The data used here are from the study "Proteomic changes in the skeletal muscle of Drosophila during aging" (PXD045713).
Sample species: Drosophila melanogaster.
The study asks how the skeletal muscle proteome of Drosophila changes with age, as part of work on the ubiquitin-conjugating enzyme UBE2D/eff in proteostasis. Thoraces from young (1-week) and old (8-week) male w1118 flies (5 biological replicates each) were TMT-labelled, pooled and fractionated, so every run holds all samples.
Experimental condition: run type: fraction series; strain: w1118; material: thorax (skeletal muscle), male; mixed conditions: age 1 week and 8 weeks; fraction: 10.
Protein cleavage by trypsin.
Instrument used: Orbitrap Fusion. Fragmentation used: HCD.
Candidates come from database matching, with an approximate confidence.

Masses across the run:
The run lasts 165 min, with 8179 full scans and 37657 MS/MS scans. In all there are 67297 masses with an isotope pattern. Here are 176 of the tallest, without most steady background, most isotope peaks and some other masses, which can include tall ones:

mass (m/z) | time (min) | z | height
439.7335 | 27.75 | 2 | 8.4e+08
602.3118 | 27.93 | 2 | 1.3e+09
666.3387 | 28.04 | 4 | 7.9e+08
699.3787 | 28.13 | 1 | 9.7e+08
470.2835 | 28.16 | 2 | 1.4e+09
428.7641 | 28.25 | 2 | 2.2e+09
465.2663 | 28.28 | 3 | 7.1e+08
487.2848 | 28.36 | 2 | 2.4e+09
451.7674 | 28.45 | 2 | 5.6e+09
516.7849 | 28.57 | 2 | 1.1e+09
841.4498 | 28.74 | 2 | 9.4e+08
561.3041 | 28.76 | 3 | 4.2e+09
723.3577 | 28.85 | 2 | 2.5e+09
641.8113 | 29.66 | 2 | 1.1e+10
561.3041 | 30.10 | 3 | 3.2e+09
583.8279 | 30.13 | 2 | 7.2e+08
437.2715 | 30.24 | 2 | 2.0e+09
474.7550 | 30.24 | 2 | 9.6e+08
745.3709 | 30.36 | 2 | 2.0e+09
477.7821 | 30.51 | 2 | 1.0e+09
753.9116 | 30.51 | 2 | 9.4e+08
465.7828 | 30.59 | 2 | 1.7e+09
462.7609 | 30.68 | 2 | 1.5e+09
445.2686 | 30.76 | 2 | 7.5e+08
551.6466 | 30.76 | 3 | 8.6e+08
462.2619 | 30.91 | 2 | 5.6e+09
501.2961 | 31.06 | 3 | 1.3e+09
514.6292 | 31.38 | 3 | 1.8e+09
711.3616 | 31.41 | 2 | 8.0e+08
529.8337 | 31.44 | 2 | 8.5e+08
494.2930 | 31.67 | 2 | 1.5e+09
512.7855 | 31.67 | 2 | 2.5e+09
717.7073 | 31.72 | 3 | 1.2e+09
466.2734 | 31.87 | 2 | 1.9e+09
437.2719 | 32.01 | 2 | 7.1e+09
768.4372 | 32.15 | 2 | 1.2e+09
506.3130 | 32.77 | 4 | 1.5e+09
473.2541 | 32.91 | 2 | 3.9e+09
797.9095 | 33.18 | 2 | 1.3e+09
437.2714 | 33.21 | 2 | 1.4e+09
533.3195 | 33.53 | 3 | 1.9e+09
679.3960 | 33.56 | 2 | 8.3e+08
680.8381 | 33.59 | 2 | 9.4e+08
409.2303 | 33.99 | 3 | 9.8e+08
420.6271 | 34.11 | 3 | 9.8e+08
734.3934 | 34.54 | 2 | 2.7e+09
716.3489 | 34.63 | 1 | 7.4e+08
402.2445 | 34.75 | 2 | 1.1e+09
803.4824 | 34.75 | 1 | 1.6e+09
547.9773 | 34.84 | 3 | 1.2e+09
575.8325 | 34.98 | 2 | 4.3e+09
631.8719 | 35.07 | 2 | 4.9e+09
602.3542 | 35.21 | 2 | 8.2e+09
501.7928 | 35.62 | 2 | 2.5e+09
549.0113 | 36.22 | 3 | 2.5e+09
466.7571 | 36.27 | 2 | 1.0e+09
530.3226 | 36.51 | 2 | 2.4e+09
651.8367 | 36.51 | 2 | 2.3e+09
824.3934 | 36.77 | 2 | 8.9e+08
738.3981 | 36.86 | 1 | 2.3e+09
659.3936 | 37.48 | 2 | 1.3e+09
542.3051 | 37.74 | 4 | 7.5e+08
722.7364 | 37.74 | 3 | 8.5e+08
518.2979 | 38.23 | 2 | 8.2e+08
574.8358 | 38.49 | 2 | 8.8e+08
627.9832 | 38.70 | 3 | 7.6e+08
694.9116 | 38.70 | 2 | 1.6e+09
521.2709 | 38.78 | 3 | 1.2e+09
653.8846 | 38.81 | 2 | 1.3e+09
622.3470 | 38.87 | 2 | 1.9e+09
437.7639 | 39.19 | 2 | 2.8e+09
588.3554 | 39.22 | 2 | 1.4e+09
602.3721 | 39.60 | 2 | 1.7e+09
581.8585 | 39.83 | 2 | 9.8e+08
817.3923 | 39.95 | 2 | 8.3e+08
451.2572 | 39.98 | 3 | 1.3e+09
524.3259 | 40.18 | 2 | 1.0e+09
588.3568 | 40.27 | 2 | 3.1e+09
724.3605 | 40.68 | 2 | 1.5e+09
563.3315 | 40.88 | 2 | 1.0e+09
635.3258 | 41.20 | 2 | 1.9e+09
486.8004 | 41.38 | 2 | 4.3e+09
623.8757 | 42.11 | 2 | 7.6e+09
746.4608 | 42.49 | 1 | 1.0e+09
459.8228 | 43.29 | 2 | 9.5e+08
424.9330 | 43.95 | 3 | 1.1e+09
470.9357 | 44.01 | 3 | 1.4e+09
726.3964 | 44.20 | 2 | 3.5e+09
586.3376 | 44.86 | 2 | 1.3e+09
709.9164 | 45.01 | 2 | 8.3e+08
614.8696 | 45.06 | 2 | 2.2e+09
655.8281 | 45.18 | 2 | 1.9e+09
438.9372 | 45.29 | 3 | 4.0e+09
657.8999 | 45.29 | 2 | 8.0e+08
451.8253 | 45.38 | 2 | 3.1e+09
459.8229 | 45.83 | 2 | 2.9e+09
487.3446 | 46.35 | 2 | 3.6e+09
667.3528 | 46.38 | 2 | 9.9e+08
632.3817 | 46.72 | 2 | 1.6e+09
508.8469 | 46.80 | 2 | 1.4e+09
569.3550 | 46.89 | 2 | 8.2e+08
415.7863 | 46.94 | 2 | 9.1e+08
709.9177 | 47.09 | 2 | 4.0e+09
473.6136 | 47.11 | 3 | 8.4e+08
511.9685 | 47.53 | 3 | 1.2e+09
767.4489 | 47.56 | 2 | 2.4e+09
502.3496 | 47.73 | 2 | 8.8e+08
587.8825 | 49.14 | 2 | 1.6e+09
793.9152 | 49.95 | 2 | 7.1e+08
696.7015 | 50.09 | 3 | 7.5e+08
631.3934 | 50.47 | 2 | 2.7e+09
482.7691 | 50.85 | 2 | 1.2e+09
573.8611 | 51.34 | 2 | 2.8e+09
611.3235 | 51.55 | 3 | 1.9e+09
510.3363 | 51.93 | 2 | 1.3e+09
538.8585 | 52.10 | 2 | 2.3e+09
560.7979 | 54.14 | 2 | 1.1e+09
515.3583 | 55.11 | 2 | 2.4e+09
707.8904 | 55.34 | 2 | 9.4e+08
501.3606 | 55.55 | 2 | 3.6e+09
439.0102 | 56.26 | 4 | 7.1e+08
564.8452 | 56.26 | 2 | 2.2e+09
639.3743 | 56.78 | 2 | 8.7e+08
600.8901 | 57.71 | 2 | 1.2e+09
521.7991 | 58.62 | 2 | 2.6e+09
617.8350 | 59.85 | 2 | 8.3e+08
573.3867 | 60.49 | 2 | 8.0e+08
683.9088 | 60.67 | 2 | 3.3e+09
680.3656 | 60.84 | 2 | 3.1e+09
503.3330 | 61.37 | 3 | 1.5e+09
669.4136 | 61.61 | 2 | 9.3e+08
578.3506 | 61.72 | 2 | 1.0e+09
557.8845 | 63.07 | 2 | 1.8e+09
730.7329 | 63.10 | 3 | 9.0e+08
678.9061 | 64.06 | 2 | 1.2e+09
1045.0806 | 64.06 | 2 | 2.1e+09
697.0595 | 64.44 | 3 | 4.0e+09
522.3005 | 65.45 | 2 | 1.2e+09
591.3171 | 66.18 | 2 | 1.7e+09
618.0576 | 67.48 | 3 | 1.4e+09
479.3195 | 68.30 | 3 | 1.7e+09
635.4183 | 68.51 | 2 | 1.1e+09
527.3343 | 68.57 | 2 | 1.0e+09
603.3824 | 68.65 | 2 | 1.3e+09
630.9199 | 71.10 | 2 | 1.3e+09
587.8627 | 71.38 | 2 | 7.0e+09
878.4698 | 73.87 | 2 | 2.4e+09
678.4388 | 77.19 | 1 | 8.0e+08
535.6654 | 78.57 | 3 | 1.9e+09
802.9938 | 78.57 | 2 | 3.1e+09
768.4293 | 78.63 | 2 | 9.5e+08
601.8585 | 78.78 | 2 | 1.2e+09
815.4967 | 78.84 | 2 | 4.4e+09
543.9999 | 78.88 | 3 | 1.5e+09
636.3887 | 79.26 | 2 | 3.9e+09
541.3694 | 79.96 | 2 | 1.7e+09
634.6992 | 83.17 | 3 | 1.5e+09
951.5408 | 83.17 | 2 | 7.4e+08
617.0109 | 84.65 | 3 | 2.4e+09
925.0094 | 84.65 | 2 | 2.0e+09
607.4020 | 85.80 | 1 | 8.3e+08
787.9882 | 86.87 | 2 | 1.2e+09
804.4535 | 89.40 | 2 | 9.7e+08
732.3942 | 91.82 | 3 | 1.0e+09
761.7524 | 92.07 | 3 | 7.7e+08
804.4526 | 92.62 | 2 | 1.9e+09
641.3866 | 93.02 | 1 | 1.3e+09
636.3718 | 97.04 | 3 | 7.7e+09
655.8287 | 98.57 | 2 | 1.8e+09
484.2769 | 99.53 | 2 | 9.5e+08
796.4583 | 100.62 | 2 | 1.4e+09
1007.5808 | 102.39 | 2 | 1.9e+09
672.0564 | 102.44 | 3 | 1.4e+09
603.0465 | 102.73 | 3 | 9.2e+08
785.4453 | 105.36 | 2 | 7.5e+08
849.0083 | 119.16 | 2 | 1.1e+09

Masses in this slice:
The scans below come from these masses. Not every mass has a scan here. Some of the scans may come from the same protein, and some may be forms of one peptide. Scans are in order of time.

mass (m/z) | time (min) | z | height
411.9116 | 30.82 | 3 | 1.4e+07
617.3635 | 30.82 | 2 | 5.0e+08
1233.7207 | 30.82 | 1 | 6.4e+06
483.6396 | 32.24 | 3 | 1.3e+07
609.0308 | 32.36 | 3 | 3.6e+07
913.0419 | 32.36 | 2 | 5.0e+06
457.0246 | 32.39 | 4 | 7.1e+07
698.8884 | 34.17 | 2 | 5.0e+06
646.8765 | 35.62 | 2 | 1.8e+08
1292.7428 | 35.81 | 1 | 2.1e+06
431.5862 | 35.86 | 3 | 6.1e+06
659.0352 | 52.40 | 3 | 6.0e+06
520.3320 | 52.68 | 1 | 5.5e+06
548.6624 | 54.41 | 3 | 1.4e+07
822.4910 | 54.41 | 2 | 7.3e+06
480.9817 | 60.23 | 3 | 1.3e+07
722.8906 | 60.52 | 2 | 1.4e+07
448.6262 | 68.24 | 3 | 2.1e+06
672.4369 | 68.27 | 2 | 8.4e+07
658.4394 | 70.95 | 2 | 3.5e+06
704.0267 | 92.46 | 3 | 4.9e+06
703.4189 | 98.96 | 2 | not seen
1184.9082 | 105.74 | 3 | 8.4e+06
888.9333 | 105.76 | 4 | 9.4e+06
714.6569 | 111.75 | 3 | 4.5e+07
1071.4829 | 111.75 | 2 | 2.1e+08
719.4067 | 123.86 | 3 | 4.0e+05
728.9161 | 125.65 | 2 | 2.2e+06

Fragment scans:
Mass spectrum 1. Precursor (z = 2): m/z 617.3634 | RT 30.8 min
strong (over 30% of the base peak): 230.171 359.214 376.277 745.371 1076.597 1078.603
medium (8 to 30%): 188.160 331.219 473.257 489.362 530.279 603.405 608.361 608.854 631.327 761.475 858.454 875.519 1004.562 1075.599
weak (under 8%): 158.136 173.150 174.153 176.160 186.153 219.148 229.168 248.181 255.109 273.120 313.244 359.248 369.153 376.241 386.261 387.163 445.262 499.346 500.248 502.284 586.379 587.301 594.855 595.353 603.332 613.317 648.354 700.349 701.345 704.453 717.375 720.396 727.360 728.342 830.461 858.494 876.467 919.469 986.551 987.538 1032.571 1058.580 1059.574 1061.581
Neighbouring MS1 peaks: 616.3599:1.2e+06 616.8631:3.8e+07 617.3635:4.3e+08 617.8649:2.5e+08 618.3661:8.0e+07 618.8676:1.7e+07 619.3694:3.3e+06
Leading candidate: (+229.16)-ENGTNIK(+229.16)
ID confidence: 99%
Protein: GEO08281p1 (Dmel\CG8066, Q9VFI3)
Labelled peaks: whole tag at 230.171, int. NGT-18 at 255.109, int. NGT at 273.120, a1 at 331.219, b1 at 359.214, y1-17 at 359.248, y1 at 376.277, int. NGTN at 387.163, a2 at 445.262, b2 at 473.257, y2 at 489.362, a3 at 502.284, b3 at 530.279, y3-17 at 586.379, a4 at 603.332, y3 at 603.405, p-18^2+ at 608.361, p-17^2+ at 608.854, b4-18 at 613.317, b4 at 631.327, y4 at 704.453, a5 at 717.375, b5-18 at 727.360, b5-17 at 728.342, b5 at 745.371, y5 at 761.475, a6 at 830.461, b6 at 858.454, y6-17 at 858.494, y6 at 875.519

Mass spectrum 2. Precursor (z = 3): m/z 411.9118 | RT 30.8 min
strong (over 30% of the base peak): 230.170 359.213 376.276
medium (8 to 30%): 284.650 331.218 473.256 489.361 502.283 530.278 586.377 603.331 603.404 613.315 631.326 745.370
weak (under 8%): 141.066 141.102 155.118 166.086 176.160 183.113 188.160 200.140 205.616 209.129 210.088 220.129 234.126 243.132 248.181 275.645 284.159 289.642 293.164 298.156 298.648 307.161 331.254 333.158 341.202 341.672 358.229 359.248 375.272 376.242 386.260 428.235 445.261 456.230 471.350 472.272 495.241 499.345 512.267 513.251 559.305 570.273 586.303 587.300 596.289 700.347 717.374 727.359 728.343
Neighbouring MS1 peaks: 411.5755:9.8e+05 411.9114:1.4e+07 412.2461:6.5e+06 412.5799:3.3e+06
The same neutral mass as scan 1, at another charge and at about the same time. The peaks in common include that scan's b1, b2, b3, b4, b5, y1, y2 and y3.
Leading candidate: (+229.16)-ENGTNIK(+229.16)
ID confidence: 98%
Protein: GEO08281p1 (Dmel\CG8066, Q9VFI3)
Labelled peaks: whole tag at 230.170, a1 at 331.218, b1 at 359.213, y1-17 at 359.248, y1 at 376.276, a2 at 445.261, b2-17 at 456.230, y2-18 at 471.350, b2 at 473.256, y2 at 489.361, a3 at 502.283, b3-18 at 512.267, b3-17 at 513.251, b3 at 530.278, y3-17 at 586.377, a4 at 603.331, y3 at 603.404, b4-18 at 613.315, b4 at 631.326, a5 at 717.374, b5-18 at 727.359, b5-17 at 728.343, b5 at 745.370

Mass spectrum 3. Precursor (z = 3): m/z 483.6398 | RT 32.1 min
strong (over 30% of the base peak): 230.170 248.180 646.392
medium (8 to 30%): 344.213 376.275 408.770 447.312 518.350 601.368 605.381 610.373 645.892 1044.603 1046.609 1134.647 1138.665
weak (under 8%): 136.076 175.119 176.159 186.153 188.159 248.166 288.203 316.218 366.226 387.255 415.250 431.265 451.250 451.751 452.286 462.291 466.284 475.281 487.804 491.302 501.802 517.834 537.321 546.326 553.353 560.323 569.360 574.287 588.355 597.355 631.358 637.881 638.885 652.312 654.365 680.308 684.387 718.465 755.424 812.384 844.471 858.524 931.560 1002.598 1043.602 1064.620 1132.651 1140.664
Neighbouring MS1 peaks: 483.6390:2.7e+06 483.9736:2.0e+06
Leading candidate: (+229.16)-AK(+229.16)ASDAAK(+229.16)
ID confidence: 45%
Close rivals: (+229.16)-QESK(+229.16)AAK(+229.16) - 5%
Protein: Cytochrome c oxidase subunit 6A-like 2, isoform B (COX6AL2, Q9VVU8), if the peptide is right
Labelled peaks for the leading candidate: whole tag at 230.170, y1 at 376.275, b4^2+ at 408.770, y2 at 447.312, b5^2+ at 466.284, b6^2+ at 501.802, y3 at 518.350, b7^2+ at 537.321, b5 at 931.560, b6 at 1002.598

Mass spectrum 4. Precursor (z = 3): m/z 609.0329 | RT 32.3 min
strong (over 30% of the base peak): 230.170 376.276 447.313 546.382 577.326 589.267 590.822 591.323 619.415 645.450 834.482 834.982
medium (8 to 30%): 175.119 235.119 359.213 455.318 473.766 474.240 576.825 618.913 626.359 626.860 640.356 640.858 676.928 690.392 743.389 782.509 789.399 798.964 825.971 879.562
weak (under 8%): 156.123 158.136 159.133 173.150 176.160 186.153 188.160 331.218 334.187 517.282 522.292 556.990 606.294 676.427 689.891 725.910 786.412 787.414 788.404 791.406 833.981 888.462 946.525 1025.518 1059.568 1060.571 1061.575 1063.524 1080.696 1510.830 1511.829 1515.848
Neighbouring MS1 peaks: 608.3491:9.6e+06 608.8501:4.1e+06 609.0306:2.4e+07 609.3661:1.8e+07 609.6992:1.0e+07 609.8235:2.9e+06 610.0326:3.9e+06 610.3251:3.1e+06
Leading candidate: (+229.16)-EDDK(+229.16)PHVVAK(+229.16)
ID confidence: 99%
Protein: GTP:AMP phosphotransferase, mitochondrial (Ak3, Q9VGU6)
Labelled peaks: whole tag at 230.170, int. PH at 235.119, a1 at 331.218, int. PHV at 334.187, b1 at 359.213, y1 at 376.276, y2 at 447.313, int. K(+229.16)P at 455.318, b4^2+ at 473.766, b2 at 474.240, b5^2+ at 522.292, y3 at 546.382, b3 at 589.267, b6^2+ at 590.822, b6^2+ iso1 at 591.323, y7^2+ at 618.913, y7^2+ iso1 at 619.415, b7^2+ at 640.356, y4 at 645.450, y8^2+ at 676.427, y8^2+ iso1 at 676.928, b8^2+ at 689.891, y5 at 782.509, y6 at 879.562, b4 at 946.525

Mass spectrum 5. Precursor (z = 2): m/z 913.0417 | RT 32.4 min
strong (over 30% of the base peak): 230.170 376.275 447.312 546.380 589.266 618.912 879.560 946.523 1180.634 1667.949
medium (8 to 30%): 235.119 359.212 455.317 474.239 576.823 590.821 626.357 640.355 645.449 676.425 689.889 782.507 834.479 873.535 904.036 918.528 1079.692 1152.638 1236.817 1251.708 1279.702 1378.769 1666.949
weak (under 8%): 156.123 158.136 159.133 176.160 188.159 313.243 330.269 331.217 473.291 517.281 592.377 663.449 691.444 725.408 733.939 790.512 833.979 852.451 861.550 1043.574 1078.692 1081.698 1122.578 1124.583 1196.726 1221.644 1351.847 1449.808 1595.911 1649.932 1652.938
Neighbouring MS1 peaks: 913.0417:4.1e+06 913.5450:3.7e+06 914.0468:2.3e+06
Same neutral mass as scan 4, in a different charge state and at about the same time. Recurring here: that scan's y1, y2, y3, y4, y5, y6, y7^2+ and y8^2+.
Leading candidate: (+229.16)-EDDK(+229.16)PHVVAK(+229.16)
ID confidence: 99%
Protein: GTP:AMP phosphotransferase, mitochondrial (Ak3, Q9VGU6)
Labelled peaks: whole tag at 230.170, int. PH at 235.119, a1 at 331.217, b1 at 359.212, y1 at 376.275, y2 at 447.312, int. K(+229.16)P at 455.317, int. DK(+229.16) at 473.291, b2 at 474.239, y3 at 546.380, b3 at 589.266, b6^2+ at 590.821, int. K(+229.16)PH at 592.377, y7^2+ at 618.912, b7^2+ at 640.355, y4 at 645.449, y8^2+ at 676.425, b8^2+ at 689.889, int. K(+229.16)PHV at 691.444, b9^2+ at 725.408, y9^2+ at 733.939, y5 at 782.507, y6 at 879.560, p-18^2+ at 904.036, a4 at 918.528, b4 at 946.523, b5 at 1043.574, a6 at 1152.638, b6 at 1180.634, y7 at 1236.817, a7 at 1251.708, b7 at 1279.702, y8 at 1351.847, b8 at 1378.769, b9 at 1449.808

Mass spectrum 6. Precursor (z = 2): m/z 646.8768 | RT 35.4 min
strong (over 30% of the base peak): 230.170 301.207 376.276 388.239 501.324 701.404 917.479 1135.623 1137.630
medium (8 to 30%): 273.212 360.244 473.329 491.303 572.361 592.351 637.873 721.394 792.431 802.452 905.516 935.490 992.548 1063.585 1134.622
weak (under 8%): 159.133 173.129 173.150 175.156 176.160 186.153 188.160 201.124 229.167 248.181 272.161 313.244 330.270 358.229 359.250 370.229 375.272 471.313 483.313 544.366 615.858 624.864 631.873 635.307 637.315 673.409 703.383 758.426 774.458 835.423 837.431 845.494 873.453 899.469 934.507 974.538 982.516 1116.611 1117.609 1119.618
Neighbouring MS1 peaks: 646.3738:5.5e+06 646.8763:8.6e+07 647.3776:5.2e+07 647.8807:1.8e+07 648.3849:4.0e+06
Leading candidate: (+229.16)-ASLAETDK(+229.16)
ID confidence: 99%
Protein: V-type proton ATPase catalytic subunit A isoform 2 (Vha68-2, Q27331) (or a close relative)
Labelled peaks: int. SL-28 at 173.129, int. SL at 201.124, whole tag at 230.170, int. SLA at 272.161, a1 at 273.212, b1 at 301.207, y1-17 at 359.250, a2 at 360.244, b2-18 at 370.229, y1 at 376.276, b2 at 388.239, a3 at 473.329, b3-18 at 483.313, y2 at 491.303, b3 at 501.324, a4 at 544.366, b4 at 572.361, y3 at 592.351, p-18^2+ at 637.873, a5 at 673.409, b5 at 701.404, y4-18 at 703.383, y4 at 721.394, a6 at 774.458, y5 at 792.431, b6 at 802.452, b7-18 at 899.469, y6 at 905.516, b7 at 917.479, y7-18 at 974.538, y7 at 992.548

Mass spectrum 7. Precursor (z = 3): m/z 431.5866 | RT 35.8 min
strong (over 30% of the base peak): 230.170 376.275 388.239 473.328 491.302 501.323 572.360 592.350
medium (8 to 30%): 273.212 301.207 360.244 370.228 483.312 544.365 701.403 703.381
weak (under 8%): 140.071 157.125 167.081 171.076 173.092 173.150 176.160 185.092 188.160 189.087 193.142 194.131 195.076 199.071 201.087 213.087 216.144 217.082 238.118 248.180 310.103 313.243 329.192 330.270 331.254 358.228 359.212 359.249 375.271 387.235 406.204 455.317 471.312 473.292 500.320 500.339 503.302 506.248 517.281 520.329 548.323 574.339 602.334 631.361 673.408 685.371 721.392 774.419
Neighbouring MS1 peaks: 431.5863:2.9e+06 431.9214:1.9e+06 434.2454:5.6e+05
The same neutral mass as scan 6, at another charge and at about the same time. Shared peaks include that scan's b2, b3, b4, b5, y1, y2, y3 and y4.
Leading candidate: (+229.16)-ASLAETDK(+229.16)
ID confidence: 99%
Protein: V-type proton ATPase catalytic subunit A isoform 2 (Vha68-2, Q27331) (or a close relative)
Labelled peaks: int. AE-28 at 173.092, int. TD-28 at 189.087, int. TD-18 at 199.071, int. AE at 201.087, int. TD at 217.082, whole tag at 230.170, a1 at 273.212, b1 at 301.207, y1-17 at 359.249, a2 at 360.244, b2-18 at 370.228, y1 at 376.275, b2 at 388.239, y2-18 at 473.292, a3 at 473.328, b3-18 at 483.312, y2 at 491.302, b3 at 501.323, a4 at 544.365, b4 at 572.360, y3-18 at 574.339, y3 at 592.350, a5 at 673.408, b5 at 701.403, y4-18 at 703.381, y4 at 721.392, y5-18 at 774.419

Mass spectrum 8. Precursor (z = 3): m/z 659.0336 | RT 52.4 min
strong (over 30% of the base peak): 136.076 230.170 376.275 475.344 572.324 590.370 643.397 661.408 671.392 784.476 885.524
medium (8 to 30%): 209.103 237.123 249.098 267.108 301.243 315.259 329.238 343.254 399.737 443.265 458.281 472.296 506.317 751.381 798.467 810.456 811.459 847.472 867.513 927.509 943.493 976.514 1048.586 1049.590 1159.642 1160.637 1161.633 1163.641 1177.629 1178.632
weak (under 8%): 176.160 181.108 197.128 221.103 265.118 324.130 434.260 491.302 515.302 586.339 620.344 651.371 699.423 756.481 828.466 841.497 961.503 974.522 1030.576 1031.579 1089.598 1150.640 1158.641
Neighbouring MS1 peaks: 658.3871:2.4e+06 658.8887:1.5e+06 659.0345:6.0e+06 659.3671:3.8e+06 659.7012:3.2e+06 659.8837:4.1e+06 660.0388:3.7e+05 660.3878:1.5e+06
Leading candidate: (+229.16)-VEGGVITYEHADVK(+229.16)
ID confidence: 99%
Protein: RNA-binding protein Unr (Unr, B7Z0E2)
Labelled peaks: Y immonium at 136.076, int. HA-28 at 181.108, int. HA at 209.103, whole tag at 230.170, int. TY-28 at 237.123, int. EH-18 at 249.098, int. TY at 265.118, int. EH at 267.108, a1 at 301.243, int. HAD at 324.130, b1 at 329.238, y1 at 376.275, y5^2+ at 399.737, b2 at 458.281, y2 at 475.344, b3 at 515.302, b4 at 572.324, y3 at 590.370, y4-18 at 643.397, y4 at 661.408, b5 at 671.392, a6 at 756.481, b6 at 784.476, y5 at 798.467, b7-18 at 867.513, b7 at 885.524, y6 at 927.509, b8-18 at 1030.576, b8-18 iso1 at 1031.579, b8 at 1048.586, b8 iso1 at 1049.590, b9 at 1177.629, b9 iso1 at 1178.632

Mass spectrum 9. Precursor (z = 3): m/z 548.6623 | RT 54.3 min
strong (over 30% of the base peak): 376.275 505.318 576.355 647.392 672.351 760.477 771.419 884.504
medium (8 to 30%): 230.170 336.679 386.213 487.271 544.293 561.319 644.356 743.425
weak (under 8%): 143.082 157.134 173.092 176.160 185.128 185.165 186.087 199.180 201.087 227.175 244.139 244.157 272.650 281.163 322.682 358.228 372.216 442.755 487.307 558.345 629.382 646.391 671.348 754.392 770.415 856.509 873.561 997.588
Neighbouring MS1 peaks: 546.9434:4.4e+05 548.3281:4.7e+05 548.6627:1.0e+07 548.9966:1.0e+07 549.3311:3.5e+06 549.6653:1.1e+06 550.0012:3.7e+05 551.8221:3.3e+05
Leading candidate: (+229.16)-QEGQVIIAAEK(+229.16)
ID confidence: 99%
Protein: RNA-directed DNA polymerase (polyprotein, Q24262)
Labelled peaks: int. AA at 143.082, int. IA-28 at 157.134, int. AE-28 at 173.092, int. IA at 185.128, int. GQ at 186.087, int. II-28 at 199.180, int. AE at 201.087, int. II at 227.175, whole tag at 230.170, y2-18^2+ at 244.157, b1 at 358.228, y1 at 376.275, b2 at 487.271, y2-18 at 487.307, y2 at 505.318, b3 at 544.293, y3-18 at 558.345, y3 at 576.355, y4-18 at 629.382, a4 at 644.356, y4 at 647.392, b4 at 672.351, a5 at 743.425, b5-17 at 754.392, y5 at 760.477, b5 at 771.419, a6 at 856.509, y6 at 873.561, b6 at 884.504, b7 at 997.588

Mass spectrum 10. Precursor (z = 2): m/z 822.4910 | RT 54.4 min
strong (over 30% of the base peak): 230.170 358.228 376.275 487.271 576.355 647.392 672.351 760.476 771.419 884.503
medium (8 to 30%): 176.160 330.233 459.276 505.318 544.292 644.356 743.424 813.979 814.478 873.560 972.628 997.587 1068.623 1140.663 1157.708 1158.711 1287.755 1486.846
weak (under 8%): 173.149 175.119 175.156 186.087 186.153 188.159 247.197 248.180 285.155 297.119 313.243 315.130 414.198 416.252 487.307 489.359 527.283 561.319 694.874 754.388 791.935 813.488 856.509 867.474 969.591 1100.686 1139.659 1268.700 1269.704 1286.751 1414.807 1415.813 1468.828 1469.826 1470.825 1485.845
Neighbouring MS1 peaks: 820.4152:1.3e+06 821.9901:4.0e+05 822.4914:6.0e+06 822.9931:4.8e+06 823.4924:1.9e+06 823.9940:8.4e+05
The same neutral mass as scan 9, in a different charge state and at about the same time. Shared peaks include scan 9's b6, b7, y1, y2, y3, y4, y5 and y6.
Leading candidate: (+229.16)-QEGQVIIAAEK(+229.16)
ID confidence: 99%
Protein: RNA-directed DNA polymerase (polyprotein, Q24262)
Labelled peaks: int. GQ at 186.087, whole tag at 230.170, int. GQV at 285.155, int. EGQ-18 at 297.119, int. EGQ at 315.130, a1 at 330.233, b1 at 358.228, y1 at 376.275, int. EGQV at 414.198, a2 at 459.276, b2 at 487.271, y2-18 at 487.307, y2 at 505.318, b3 at 544.292, y3 at 576.355, a4 at 644.356, y4 at 647.392, b4 at 672.351, a5 at 743.424, b5-17 at 754.388, y5 at 760.476, b5 at 771.419, p-18^2+ at 813.488, p-17^2+ at 813.979, p-17^2+ iso1 at 814.478, a6 at 856.509, b6-17 at 867.474, y6 at 873.560, b6 at 884.503, a7 at 969.591, y7 at 972.628, b7 at 997.587, b8 at 1068.623, y8 at 1100.686, b9 at 1139.659, b9 iso1 at 1140.663, y9 at 1157.708, y9 iso1 at 1158.711, b10 at 1268.700, y10 at 1286.751, y10 iso1 at 1287.755

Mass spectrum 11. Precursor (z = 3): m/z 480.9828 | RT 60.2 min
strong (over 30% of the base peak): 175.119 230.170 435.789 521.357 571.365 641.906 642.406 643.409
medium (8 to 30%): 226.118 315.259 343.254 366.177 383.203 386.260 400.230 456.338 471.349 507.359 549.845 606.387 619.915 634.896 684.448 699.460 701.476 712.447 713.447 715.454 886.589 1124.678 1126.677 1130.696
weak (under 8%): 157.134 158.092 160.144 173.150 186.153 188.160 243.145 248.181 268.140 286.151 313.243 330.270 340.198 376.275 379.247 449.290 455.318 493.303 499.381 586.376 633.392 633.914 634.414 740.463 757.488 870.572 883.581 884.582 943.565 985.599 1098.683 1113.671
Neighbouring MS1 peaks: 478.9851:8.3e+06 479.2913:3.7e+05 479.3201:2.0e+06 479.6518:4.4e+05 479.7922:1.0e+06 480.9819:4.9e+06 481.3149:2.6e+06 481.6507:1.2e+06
Leading candidate: (+229.16)-ILDIK(+229.16)PQR
ID confidence: 99%
Protein: Beta-lactamase-like protein 2 homolog (CG12375, Q9VLS9)
Labelled peaks: y1-17 at 158.092, y1 at 175.119, int. PQ at 226.118, whole tag at 230.170, y2-17 at 286.151, a1 at 315.259, b1 at 343.254, y4^2+ at 379.247, y3-17 at 383.203, y3 at 400.230, y5^2+ at 435.789, int. K(+229.16)P at 455.318, b2 at 456.338, int. IK(+229.16) at 471.349, y6^2+ at 493.303, b5^2+ at 521.357, y7^2+ at 549.845, b3 at 571.365, int. DIK(+229.16) at 586.376, b7^2+ at 633.914, b7^2+ iso1 at 634.414, b4 at 684.448, int. LDIK(+229.16) at 699.460, y4-17 at 740.463, y4 at 757.488, y5 at 870.572, y6 at 985.599, y7 at 1098.683

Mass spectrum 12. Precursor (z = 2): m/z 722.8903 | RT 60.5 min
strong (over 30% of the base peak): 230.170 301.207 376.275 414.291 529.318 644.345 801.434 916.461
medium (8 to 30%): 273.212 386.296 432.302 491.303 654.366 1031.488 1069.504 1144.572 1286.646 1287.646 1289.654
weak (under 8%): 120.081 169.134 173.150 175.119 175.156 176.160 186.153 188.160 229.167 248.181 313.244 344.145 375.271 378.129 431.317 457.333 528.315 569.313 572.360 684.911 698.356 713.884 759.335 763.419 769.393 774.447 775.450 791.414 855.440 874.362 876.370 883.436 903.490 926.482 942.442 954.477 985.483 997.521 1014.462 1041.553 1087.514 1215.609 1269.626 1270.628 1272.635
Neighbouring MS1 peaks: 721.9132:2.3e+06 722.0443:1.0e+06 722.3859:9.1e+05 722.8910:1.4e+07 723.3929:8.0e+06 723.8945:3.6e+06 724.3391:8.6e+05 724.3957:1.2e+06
Leading candidate: (+229.16)-ALDDFYDK(+229.16)
ID confidence: 99%
Protein: V-type proton ATPase catalytic subunit A isoform 2 (Vha68-2, Q27331)
Labelled peaks: F immonium at 120.081, whole tag at 230.170, a1 at 273.212, b1 at 301.207, int. LDD at 344.145, y1 at 376.275, int. DDF at 378.129, a2 at 386.296, b2 at 414.291, y2 at 491.303, b3 at 529.318, b4 at 644.345, y3 at 654.366, p-18^2+ at 713.884, a5 at 763.419, b5 at 791.414, y4 at 801.434, y5 at 916.461, a6 at 926.482, b6 at 954.477, y6-17 at 1014.462, y6 at 1031.488, b7 at 1069.504, y7 at 1144.572

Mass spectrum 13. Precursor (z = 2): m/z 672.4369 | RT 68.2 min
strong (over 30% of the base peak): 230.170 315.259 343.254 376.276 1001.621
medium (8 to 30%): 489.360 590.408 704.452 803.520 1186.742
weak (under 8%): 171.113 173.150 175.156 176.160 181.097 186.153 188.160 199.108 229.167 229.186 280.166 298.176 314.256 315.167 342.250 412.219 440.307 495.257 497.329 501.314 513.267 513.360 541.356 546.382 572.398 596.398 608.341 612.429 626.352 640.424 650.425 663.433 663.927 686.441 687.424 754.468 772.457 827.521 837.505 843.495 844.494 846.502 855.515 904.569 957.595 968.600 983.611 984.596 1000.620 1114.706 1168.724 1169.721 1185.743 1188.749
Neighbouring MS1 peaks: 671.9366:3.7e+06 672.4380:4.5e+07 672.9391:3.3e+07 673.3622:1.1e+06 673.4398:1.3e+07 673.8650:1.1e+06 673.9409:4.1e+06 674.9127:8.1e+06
Leading candidate: (+229.16)-LPTVNTIK(+229.16)
ID confidence: 99%
Protein: Alanine--glyoxylate aminotransferase (Agxt, Q9W3Z3)
Labelled peaks: int. PT-28 at 171.113, int. PT-18 at 181.097, int. PT at 199.108, whole tag at 230.170, int. PTV-18 at 280.166, int. PTV at 298.176, int. TVN at 315.167, a1 at 315.259, b1 at 343.254, y1 at 376.276, int. PTVN at 412.219, b2 at 440.307, y2 at 489.360, y7^2+ at 501.314, int. PTVNT at 513.267, a3 at 513.360, b3 at 541.356, y3-18 at 572.398, y3 at 590.408, a4 at 612.429, int. PTVNTI at 626.352, b4 at 640.424, p-18^2+ at 663.433, p-17^2+ at 663.927, y4-18 at 686.441, y4-17 at 687.424, y4 at 704.452, b5 at 754.468, y5 at 803.520, a6 at 827.521, b6-18 at 837.505, b6 at 855.515, y6 at 904.569, b7 at 968.600, y7-18 at 983.611, y7-17 at 984.596, y7 at 1001.621

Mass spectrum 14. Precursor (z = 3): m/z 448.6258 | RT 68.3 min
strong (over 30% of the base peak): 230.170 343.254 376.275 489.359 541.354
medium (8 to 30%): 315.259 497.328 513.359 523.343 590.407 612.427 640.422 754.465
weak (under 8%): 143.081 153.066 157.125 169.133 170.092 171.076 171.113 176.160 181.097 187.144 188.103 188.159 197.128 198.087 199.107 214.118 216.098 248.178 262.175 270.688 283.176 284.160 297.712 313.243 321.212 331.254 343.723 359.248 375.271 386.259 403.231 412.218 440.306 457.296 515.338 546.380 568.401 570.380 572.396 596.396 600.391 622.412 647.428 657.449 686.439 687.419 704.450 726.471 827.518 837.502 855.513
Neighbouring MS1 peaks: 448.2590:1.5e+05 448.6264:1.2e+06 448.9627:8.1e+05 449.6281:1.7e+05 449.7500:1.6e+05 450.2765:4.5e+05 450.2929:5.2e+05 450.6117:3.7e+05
The same neutral mass as scan 13, in a different charge state and at about the same time. The peaks in common include scan 13's b3, b4, b5, b6, y1, y2, y3 and y4.
Leading candidate: (+229.16)-LPTVNTIK(+229.16)
ID confidence: 99%
Protein: Alanine--glyoxylate aminotransferase (Agxt, Q9W3Z3)
Labelled peaks: int. PT-28 at 171.113, int. PT-18 at 181.097, int. NT-28 at 188.103, int. NT-18 at 198.087, int. PT at 199.107, int. VN at 214.118, int. NT at 216.098, whole tag at 230.170, a1 at 315.259, b1 at 343.254, y4-18^2+ at 343.723, y1-17 at 359.248, y1 at 376.275, int. PTVN at 412.218, b2 at 440.306, y2 at 489.359, a3 at 513.359, b3-18 at 523.343, b3 at 541.354, y3-18 at 572.396, y3 at 590.407, a4 at 612.427, b4-18 at 622.412, b4 at 640.422, y4-18 at 686.439, y4-17 at 687.419, y4 at 704.450, a5 at 726.471, b5 at 754.465, a6 at 827.518, b6-18 at 837.502, b6 at 855.513

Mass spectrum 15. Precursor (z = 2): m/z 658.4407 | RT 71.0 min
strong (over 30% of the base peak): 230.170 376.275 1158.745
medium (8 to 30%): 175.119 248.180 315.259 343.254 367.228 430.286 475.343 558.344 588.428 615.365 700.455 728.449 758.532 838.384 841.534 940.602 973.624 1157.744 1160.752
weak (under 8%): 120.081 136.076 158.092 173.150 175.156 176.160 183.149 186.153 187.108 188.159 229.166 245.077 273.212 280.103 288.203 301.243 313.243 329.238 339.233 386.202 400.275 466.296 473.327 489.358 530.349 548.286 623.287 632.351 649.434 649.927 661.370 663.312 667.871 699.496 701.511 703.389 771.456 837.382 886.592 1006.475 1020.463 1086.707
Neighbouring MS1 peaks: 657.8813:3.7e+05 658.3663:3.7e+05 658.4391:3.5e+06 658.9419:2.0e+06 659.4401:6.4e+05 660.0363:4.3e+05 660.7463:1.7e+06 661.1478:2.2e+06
Leading candidate: (+229.16)-LSQGILVK(+229.16)
ID confidence: 99%
Protein: Exosome complex component RRP4 (Rrp4-RA, M9THE4)
Labelled peaks: whole tag at 230.170, a1 at 315.259, b1 at 343.254, y1 at 376.275, int. SQGI at 386.202, b2 at 430.286, y2 at 475.343, a3 at 530.349, b3 at 558.344, y3 at 588.428, b4 at 615.365, p-18^2+ at 649.434, p-17^2+ at 649.927, a5 at 700.455, y4 at 701.511, b5 at 728.449, y5 at 758.532, b6 at 841.534, y6 at 886.592, b7 at 940.602, y7 at 973.624

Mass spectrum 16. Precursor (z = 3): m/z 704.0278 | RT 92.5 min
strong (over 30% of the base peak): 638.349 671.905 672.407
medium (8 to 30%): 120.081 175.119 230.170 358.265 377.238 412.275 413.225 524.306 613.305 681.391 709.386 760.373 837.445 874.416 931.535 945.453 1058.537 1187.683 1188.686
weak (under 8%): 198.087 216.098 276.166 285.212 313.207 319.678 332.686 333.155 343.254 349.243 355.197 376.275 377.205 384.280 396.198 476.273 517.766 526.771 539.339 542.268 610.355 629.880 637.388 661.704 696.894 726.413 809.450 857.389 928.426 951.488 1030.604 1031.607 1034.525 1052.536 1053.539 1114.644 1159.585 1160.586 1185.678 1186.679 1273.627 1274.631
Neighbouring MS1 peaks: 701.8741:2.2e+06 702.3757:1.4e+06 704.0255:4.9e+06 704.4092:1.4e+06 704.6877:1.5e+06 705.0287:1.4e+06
Leading candidate: (+229.16)-FFNAQNTLANFAEHTR
ID confidence: 99%
Protein: MAP kinase-activating death domain protein (Rab3-GEF, Q9VXY2)
Labelled peaks: F immonium at 120.081, y1 at 175.119, int. NT-18 at 198.087, int. NT at 216.098, whole tag at 230.170, y2 at 276.166, int. FNA at 333.155, a1 at 349.243, b1 at 377.238, y3-17 at 396.198, y3 at 413.225, b2 at 524.306, y4 at 542.268, a3 at 610.355, y5 at 613.305, b3 at 638.349, a4 at 681.391, b4 at 709.386, y6 at 760.373, a5 at 809.450, b5 at 837.445, y7-17 at 857.389, y7 at 874.416, y8-17 at 928.426, y8 at 945.453, b6 at 951.488, b7-18 at 1034.525, b7 at 1052.536, b7 iso1 at 1053.539, y9 at 1058.537, y10 at 1159.585, y10 iso1 at 1160.586, y11 at 1273.627, y11 iso1 at 1274.631

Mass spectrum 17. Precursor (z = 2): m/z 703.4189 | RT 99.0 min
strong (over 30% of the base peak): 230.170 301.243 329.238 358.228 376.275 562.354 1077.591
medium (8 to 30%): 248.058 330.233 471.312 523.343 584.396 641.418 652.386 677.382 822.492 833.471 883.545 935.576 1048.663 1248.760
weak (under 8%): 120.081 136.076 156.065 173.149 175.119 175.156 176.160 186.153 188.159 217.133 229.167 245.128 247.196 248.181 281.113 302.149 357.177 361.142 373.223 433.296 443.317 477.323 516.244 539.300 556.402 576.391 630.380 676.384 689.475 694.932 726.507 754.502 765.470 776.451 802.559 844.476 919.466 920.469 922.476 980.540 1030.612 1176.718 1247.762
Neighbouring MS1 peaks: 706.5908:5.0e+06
Leading candidate: (+229.16)-VPFGVDWK(+229.16)
ID confidence: 99%
Protein: Alanine--glyoxylate aminotransferase (Agxt, Q9W3Z3)
Labelled peaks: F immonium at 120.081, whole tag at 230.170, a1 at 301.243, int. PFG at 302.149, b1 at 329.238, y1 at 376.275, int. PFGVD at 516.244, y7^2+ at 539.300, y2 at 562.354, b4 at 630.380, y3 at 677.382, y4 at 776.451, y5 at 833.471, b6 at 844.476, y6 at 980.540, y7 at 1077.591
Likely co-fragmented peptide: (+229.16)-QILGLEFK(+229.16) (2+), giving b2 at 471.312, y2 at 523.343, b3 at 584.396, b4 at 641.418, y3 at 652.386, b5 at 754.502, y4 at 765.470, y5 at 822.492, b6 at 883.545, y6 at 935.576, b7 at 1030.612, y7 at 1048.663

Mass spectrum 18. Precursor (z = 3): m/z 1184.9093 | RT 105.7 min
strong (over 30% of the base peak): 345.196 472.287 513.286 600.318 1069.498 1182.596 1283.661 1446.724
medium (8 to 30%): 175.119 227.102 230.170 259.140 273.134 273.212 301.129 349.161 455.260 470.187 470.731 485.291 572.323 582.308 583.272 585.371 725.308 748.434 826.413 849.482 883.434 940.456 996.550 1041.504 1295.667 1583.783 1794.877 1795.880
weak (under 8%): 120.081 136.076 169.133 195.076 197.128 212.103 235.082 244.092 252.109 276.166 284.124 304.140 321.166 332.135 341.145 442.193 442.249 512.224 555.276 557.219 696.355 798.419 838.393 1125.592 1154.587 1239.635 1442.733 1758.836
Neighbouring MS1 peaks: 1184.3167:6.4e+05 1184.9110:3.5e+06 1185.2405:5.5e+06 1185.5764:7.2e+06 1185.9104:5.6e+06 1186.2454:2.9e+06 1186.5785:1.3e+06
Leading candidate: (+229.16)-DPASPEGGEIIFGGSDPNHYTGEFTYLPVTR
ID confidence: 99%
Protein: Cathepsin D (cathD, Q7K485)
Labelled peaks: F immonium at 120.081, Y immonium at 136.076, int. PV-28 at 169.133, y1 at 175.119, int. PV at 197.128, int. PN at 212.103, int. PE at 227.102, whole tag at 230.170, int. EGG at 244.092, int. NH at 252.109, y2-17 at 259.140, int. HY-28 at 273.134, y2 at 276.166, int. PEG at 284.124, int. HY at 301.129, int. PEGG at 341.145, b1 at 345.196, int. PNH at 349.161, b2 at 442.249, y4-17 at 455.260, int. PEGGE at 470.187, y4 at 472.287, a3 at 485.291, int. PNHY at 512.224, b3 at 513.286, a4 at 572.323, b4-18 at 582.308, int. PEGGEI at 583.272, y5 at 585.371, b4 at 600.318, y6 at 748.434, a6 at 798.419, b6 at 826.413, y7 at 849.482, b7 at 883.434, b8 at 940.456, y8 at 996.550, a9 at 1041.504, b9 at 1069.498, y9 at 1125.592, y11 at 1283.661, b11 at 1295.667, b12 at 1442.733, y12 at 1446.724, y13 at 1583.783, b16 at 1758.836, y15 at 1794.877, y15 iso1 at 1795.880

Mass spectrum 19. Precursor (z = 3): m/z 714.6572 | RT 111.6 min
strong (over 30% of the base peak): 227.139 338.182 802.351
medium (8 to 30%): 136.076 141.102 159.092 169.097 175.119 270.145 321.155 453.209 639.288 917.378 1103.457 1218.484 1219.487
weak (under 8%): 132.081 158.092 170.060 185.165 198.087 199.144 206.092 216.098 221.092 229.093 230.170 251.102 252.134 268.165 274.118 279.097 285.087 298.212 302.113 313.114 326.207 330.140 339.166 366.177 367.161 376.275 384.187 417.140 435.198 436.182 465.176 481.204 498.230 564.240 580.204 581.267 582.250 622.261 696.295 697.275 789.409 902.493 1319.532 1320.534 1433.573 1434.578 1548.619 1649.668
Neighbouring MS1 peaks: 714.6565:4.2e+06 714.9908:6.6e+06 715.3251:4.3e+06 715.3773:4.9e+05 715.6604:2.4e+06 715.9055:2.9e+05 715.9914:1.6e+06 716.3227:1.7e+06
Leading candidate: (+42.01)-ALVPATNNTDWDYWDYR
ID confidence: 99%
Protein: CG7409 (Dmel\CG7409, Q9VSA9)
Labelled peaks: Y immonium at 136.076, int. PA-28 at 141.102, y1-17 at 158.092, W immonium at 159.092, int. PA at 169.097, y1 at 175.119, int. TN-18 at 198.087, a2 at 199.144, int. TN at 216.098, b2 at 227.139, int. NN at 229.093, int. DY-28 at 251.102, int. PAT-18 at 252.134, int. VPA at 268.165, int. PAT at 270.145, int. DW-28 at 274.118, int. DY at 279.097, a3 at 298.212, int. DW at 302.113, y2-17 at 321.155, b3 at 326.207, int. TNN at 330.140, y2 at 338.182, int. PATN at 384.187, int. DWD at 417.140, y3-18 at 435.198, y3-17 at 436.182, y3 at 453.209, int. WDY at 465.176, int. PATNN at 498.230, int. DWDY at 580.204, y4-17 at 622.261, y4 at 639.288, y5 at 802.351, y6 at 917.378, y7 at 1103.457, y8 at 1218.484, y8 iso1 at 1219.487, y9 at 1319.532, y9 iso1 at 1320.534, y10 at 1433.573, y10 iso1 at 1434.578

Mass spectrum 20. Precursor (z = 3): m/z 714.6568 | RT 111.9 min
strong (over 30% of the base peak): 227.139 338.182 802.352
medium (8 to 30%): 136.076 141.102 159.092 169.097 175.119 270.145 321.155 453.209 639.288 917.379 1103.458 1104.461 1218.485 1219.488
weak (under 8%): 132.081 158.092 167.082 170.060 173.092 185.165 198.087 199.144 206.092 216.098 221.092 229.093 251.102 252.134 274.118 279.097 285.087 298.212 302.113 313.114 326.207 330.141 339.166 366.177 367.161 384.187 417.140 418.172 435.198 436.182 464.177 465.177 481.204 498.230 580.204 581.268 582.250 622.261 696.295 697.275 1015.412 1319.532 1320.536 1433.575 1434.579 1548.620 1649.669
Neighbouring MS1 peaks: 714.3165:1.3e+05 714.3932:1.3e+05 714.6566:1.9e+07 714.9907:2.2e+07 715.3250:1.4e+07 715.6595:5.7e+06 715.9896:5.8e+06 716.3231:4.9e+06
The same precursor as scan 19 and at about the same time. Shared peaks include scan 19's y3, y4, y5, y6, y7, y8, y9 and y10.
Leading candidate: (+42.01)-ALVPATNNTDWDYWDYR
ID confidence: 99%
Protein: CG7409 (Dmel\CG7409, Q9VSA9)
Labelled peaks: Y immonium at 136.076, int. PA-28 at 141.102, y1-17 at 158.092, W immonium at 159.092, int. PA at 169.097, int. AT at 173.092, y1 at 175.119, int. TN-18 at 198.087, a2 at 199.144, int. TN at 216.098, b2 at 227.139, int. NN at 229.093, int. DY-28 at 251.102, int. PAT-18 at 252.134, int. PAT at 270.145, int. DW-28 at 274.118, int. DY at 279.097, a3 at 298.212, int. DW at 302.113, y2-17 at 321.155, b3 at 326.207, int. TNN at 330.141, y2 at 338.182, int. PATN at 384.187, int. DWD at 417.140, y3-18 at 435.198, y3-17 at 436.182, y3 at 453.209, int. WDY at 465.177, int. PATNN at 498.230, int. DWDY at 580.204, y4-17 at 622.261, y4 at 639.288, y5 at 802.352, y6 at 917.379, y7 at 1103.458, y7 iso1 at 1104.461, y8 at 1218.485, y8 iso1 at 1219.488, y9 at 1319.532, y9 iso1 at 1320.536, y10 at 1433.575, y10 iso1 at 1434.579

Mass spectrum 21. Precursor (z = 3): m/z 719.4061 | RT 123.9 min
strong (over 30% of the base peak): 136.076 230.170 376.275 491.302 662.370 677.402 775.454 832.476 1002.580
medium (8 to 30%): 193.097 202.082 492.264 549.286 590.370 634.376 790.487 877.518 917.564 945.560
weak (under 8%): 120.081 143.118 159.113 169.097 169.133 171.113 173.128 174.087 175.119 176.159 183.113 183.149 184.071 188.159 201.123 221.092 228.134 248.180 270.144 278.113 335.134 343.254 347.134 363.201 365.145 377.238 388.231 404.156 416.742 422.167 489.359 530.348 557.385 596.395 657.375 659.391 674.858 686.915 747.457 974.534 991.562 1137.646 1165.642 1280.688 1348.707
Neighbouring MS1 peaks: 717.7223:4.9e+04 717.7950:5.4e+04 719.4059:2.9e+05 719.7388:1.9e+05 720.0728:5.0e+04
Leading candidate: (+229.16)-FDGILGLGYNSISVDK(+229.16)
ID confidence: 99%
Protein: Cathepsin D (cathD, Q7K485)
Labelled peaks: F immonium at 120.081, Y immonium at 136.076, int. GI-28 at 143.118, int. GI at 171.113, int. SI-28 at 173.128, int. NS-28 at 174.087, int. SI-18 at 183.113, int. NS-18 at 184.071, int. GY-28 at 193.097, int. SI at 201.123, int. NS at 202.082, int. GY at 221.092, int. GLG at 228.134, whole tag at 230.170, int. YN at 278.113, int. GYN at 335.134, int. YNS-18 at 347.134, int. YNS at 365.145, y1 at 376.275, b1 at 377.238, int. GYNS at 422.167, y2 at 491.302, b2 at 492.264, b3 at 549.286, y3 at 590.370, a4 at 634.376, y4-18 at 659.391, b4 at 662.370, y4 at 677.402, a5 at 747.457, b5 at 775.454, y5 at 790.487, b6 at 832.476, y6 at 877.518, a7 at 917.564, b7 at 945.560, y7-17 at 974.534, y7 at 991.562, b8 at 1002.580, a9 at 1137.646, b9 at 1165.642, b11-18 at 1348.707

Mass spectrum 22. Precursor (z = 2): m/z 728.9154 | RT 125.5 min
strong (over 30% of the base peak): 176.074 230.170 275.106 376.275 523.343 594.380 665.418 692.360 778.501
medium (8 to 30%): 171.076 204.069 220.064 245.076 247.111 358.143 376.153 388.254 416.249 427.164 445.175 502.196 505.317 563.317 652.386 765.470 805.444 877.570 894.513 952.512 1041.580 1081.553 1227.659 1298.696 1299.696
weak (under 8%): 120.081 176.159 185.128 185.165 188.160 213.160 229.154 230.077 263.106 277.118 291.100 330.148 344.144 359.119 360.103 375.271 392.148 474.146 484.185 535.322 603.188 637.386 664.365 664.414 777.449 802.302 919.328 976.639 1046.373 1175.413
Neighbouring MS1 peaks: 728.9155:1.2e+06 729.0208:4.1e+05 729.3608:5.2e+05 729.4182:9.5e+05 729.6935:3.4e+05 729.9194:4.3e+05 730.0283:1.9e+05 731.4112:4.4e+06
Leading candidate: (+229.16)-WFEIFEK(+229.16)
ID confidence: 99%
Protein: RNA-directed DNA polymerase (polyprotein, Q24262)
Labelled peaks: F immonium at 120.081, whole tag at 230.170, y1 at 376.275, a1 at 388.254, b1 at 416.249, y2 at 505.317, a2 at 535.322, b2 at 563.317, y3 at 652.386, a3 at 664.365, b3 at 692.360, y4 at 765.470, a4 at 777.449, b4 at 805.444, y5 at 894.513, b5 at 952.512, y6 at 1041.580, b6 at 1081.553

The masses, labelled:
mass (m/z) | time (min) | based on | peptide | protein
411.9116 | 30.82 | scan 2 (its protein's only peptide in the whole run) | (+229.16)-ENGTNIK(+229.16) | GEO08281p1 (Q9VFI3) (rests on one peptide)
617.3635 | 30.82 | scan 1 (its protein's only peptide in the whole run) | (+229.16)-ENGTNIK(+229.16) | GEO08281p1 (Q9VFI3) (rests on one peptide)
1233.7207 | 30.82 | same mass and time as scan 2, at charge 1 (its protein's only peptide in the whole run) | (+229.16)-ENGTNIK(+229.16) | GEO08281p1 (Q9VFI3) (rests on one peptide)
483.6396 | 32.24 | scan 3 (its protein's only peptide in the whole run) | (+229.16)-AK(+229.16)ASDAAK(+229.16) (only a guess) | COX6AL2, if the peptide is right (rests on one peptide)
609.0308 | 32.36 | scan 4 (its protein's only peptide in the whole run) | (+229.16)-EDDK(+229.16)PHVVAK(+229.16) | Ak3 (rests on one peptide)
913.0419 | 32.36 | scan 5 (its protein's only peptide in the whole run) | (+229.16)-EDDK(+229.16)PHVVAK(+229.16) | Ak3 (rests on one peptide)
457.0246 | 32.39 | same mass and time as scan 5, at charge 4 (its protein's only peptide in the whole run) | (+229.16)-EDDK(+229.16)PHVVAK(+229.16) | Ak3 (rests on one peptide)
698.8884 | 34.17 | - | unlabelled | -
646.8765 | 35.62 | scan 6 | (+229.16)-ASLAETDK(+229.16) | Vha68-2 (or a close relative)
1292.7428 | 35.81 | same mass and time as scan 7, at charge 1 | (+229.16)-ASLAETDK(+229.16) | Vha68-2 (or a close relative)
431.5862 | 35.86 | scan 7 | (+229.16)-ASLAETDK(+229.16) | Vha68-2 (or a close relative)
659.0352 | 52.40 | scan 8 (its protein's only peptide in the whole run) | (+229.16)-VEGGVITYEHADVK(+229.16) | Unr (rests on one peptide)
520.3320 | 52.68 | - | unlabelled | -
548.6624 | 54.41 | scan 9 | (+229.16)-QEGQVIIAAEK(+229.16) | polyprotein
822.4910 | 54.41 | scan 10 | (+229.16)-QEGQVIIAAEK(+229.16) | polyprotein
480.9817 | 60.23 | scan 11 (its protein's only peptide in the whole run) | (+229.16)-ILDIK(+229.16)PQR | CG12375 (rests on one peptide)
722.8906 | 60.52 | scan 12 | (+229.16)-ALDDFYDK(+229.16) | Vha68-2
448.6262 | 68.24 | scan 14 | (+229.16)-LPTVNTIK(+229.16) | Agxt
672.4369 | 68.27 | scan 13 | (+229.16)-LPTVNTIK(+229.16) | Agxt
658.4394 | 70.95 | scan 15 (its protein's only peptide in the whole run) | (+229.16)-LSQGILVK(+229.16) | Rrp4-RA (rests on one peptide)
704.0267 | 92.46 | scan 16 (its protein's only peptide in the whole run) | (+229.16)-FFNAQNTLANFAEHTR | Rab3-GEF (rests on one peptide)
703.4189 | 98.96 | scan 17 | (+229.16)-VPFGVDWK(+229.16) | Agxt
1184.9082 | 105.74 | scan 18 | (+229.16)-DPASPEGGEIIFGGSDPNHYTGEFTYLPVTR | cathD
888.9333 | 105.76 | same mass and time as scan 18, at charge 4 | (+229.16)-DPASPEGGEIIFGGSDPNHYTGEFTYLPVTR | cathD
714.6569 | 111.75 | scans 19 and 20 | (+42.01)-ALVPATNNTDWDYWDYR | CG7409 (Q9VSA9)
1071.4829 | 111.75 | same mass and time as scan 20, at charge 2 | (+42.01)-ALVPATNNTDWDYWDYR | CG7409 (Q9VSA9)
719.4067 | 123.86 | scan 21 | (+229.16)-FDGILGLGYNSISVDK(+229.16) | cathD
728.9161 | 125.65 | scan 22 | (+229.16)-WFEIFEK(+229.16) | polyprotein

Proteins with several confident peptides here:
- Scans 6, 7 and 12: 2 peptides of V-type proton ATPase catalytic subunit A isoform 2 (Vha68-2, Q27331). These scans cover residues 457-464 and 496-503 of its 614 residues. 1 of the peptides could also come from a close relative.
- Scans 9, 10 and 22: 2 peptides of RNA-directed DNA polymerase (polyprotein, Q24262). These scans cover residues 81-91 and 109-115 of its 1333 residues.
- Scans 13, 14 and 17: 2 peptides of Alanine--glyoxylate aminotransferase (Agxt, Q9W3Z3). These scans cover residues 314-329 of its 394 residues.
- Scans 18 and 21: 2 peptides of Cathepsin D (cathD, Q7K485). These scans cover residues 178-193 and 219-249 of its 392 residues.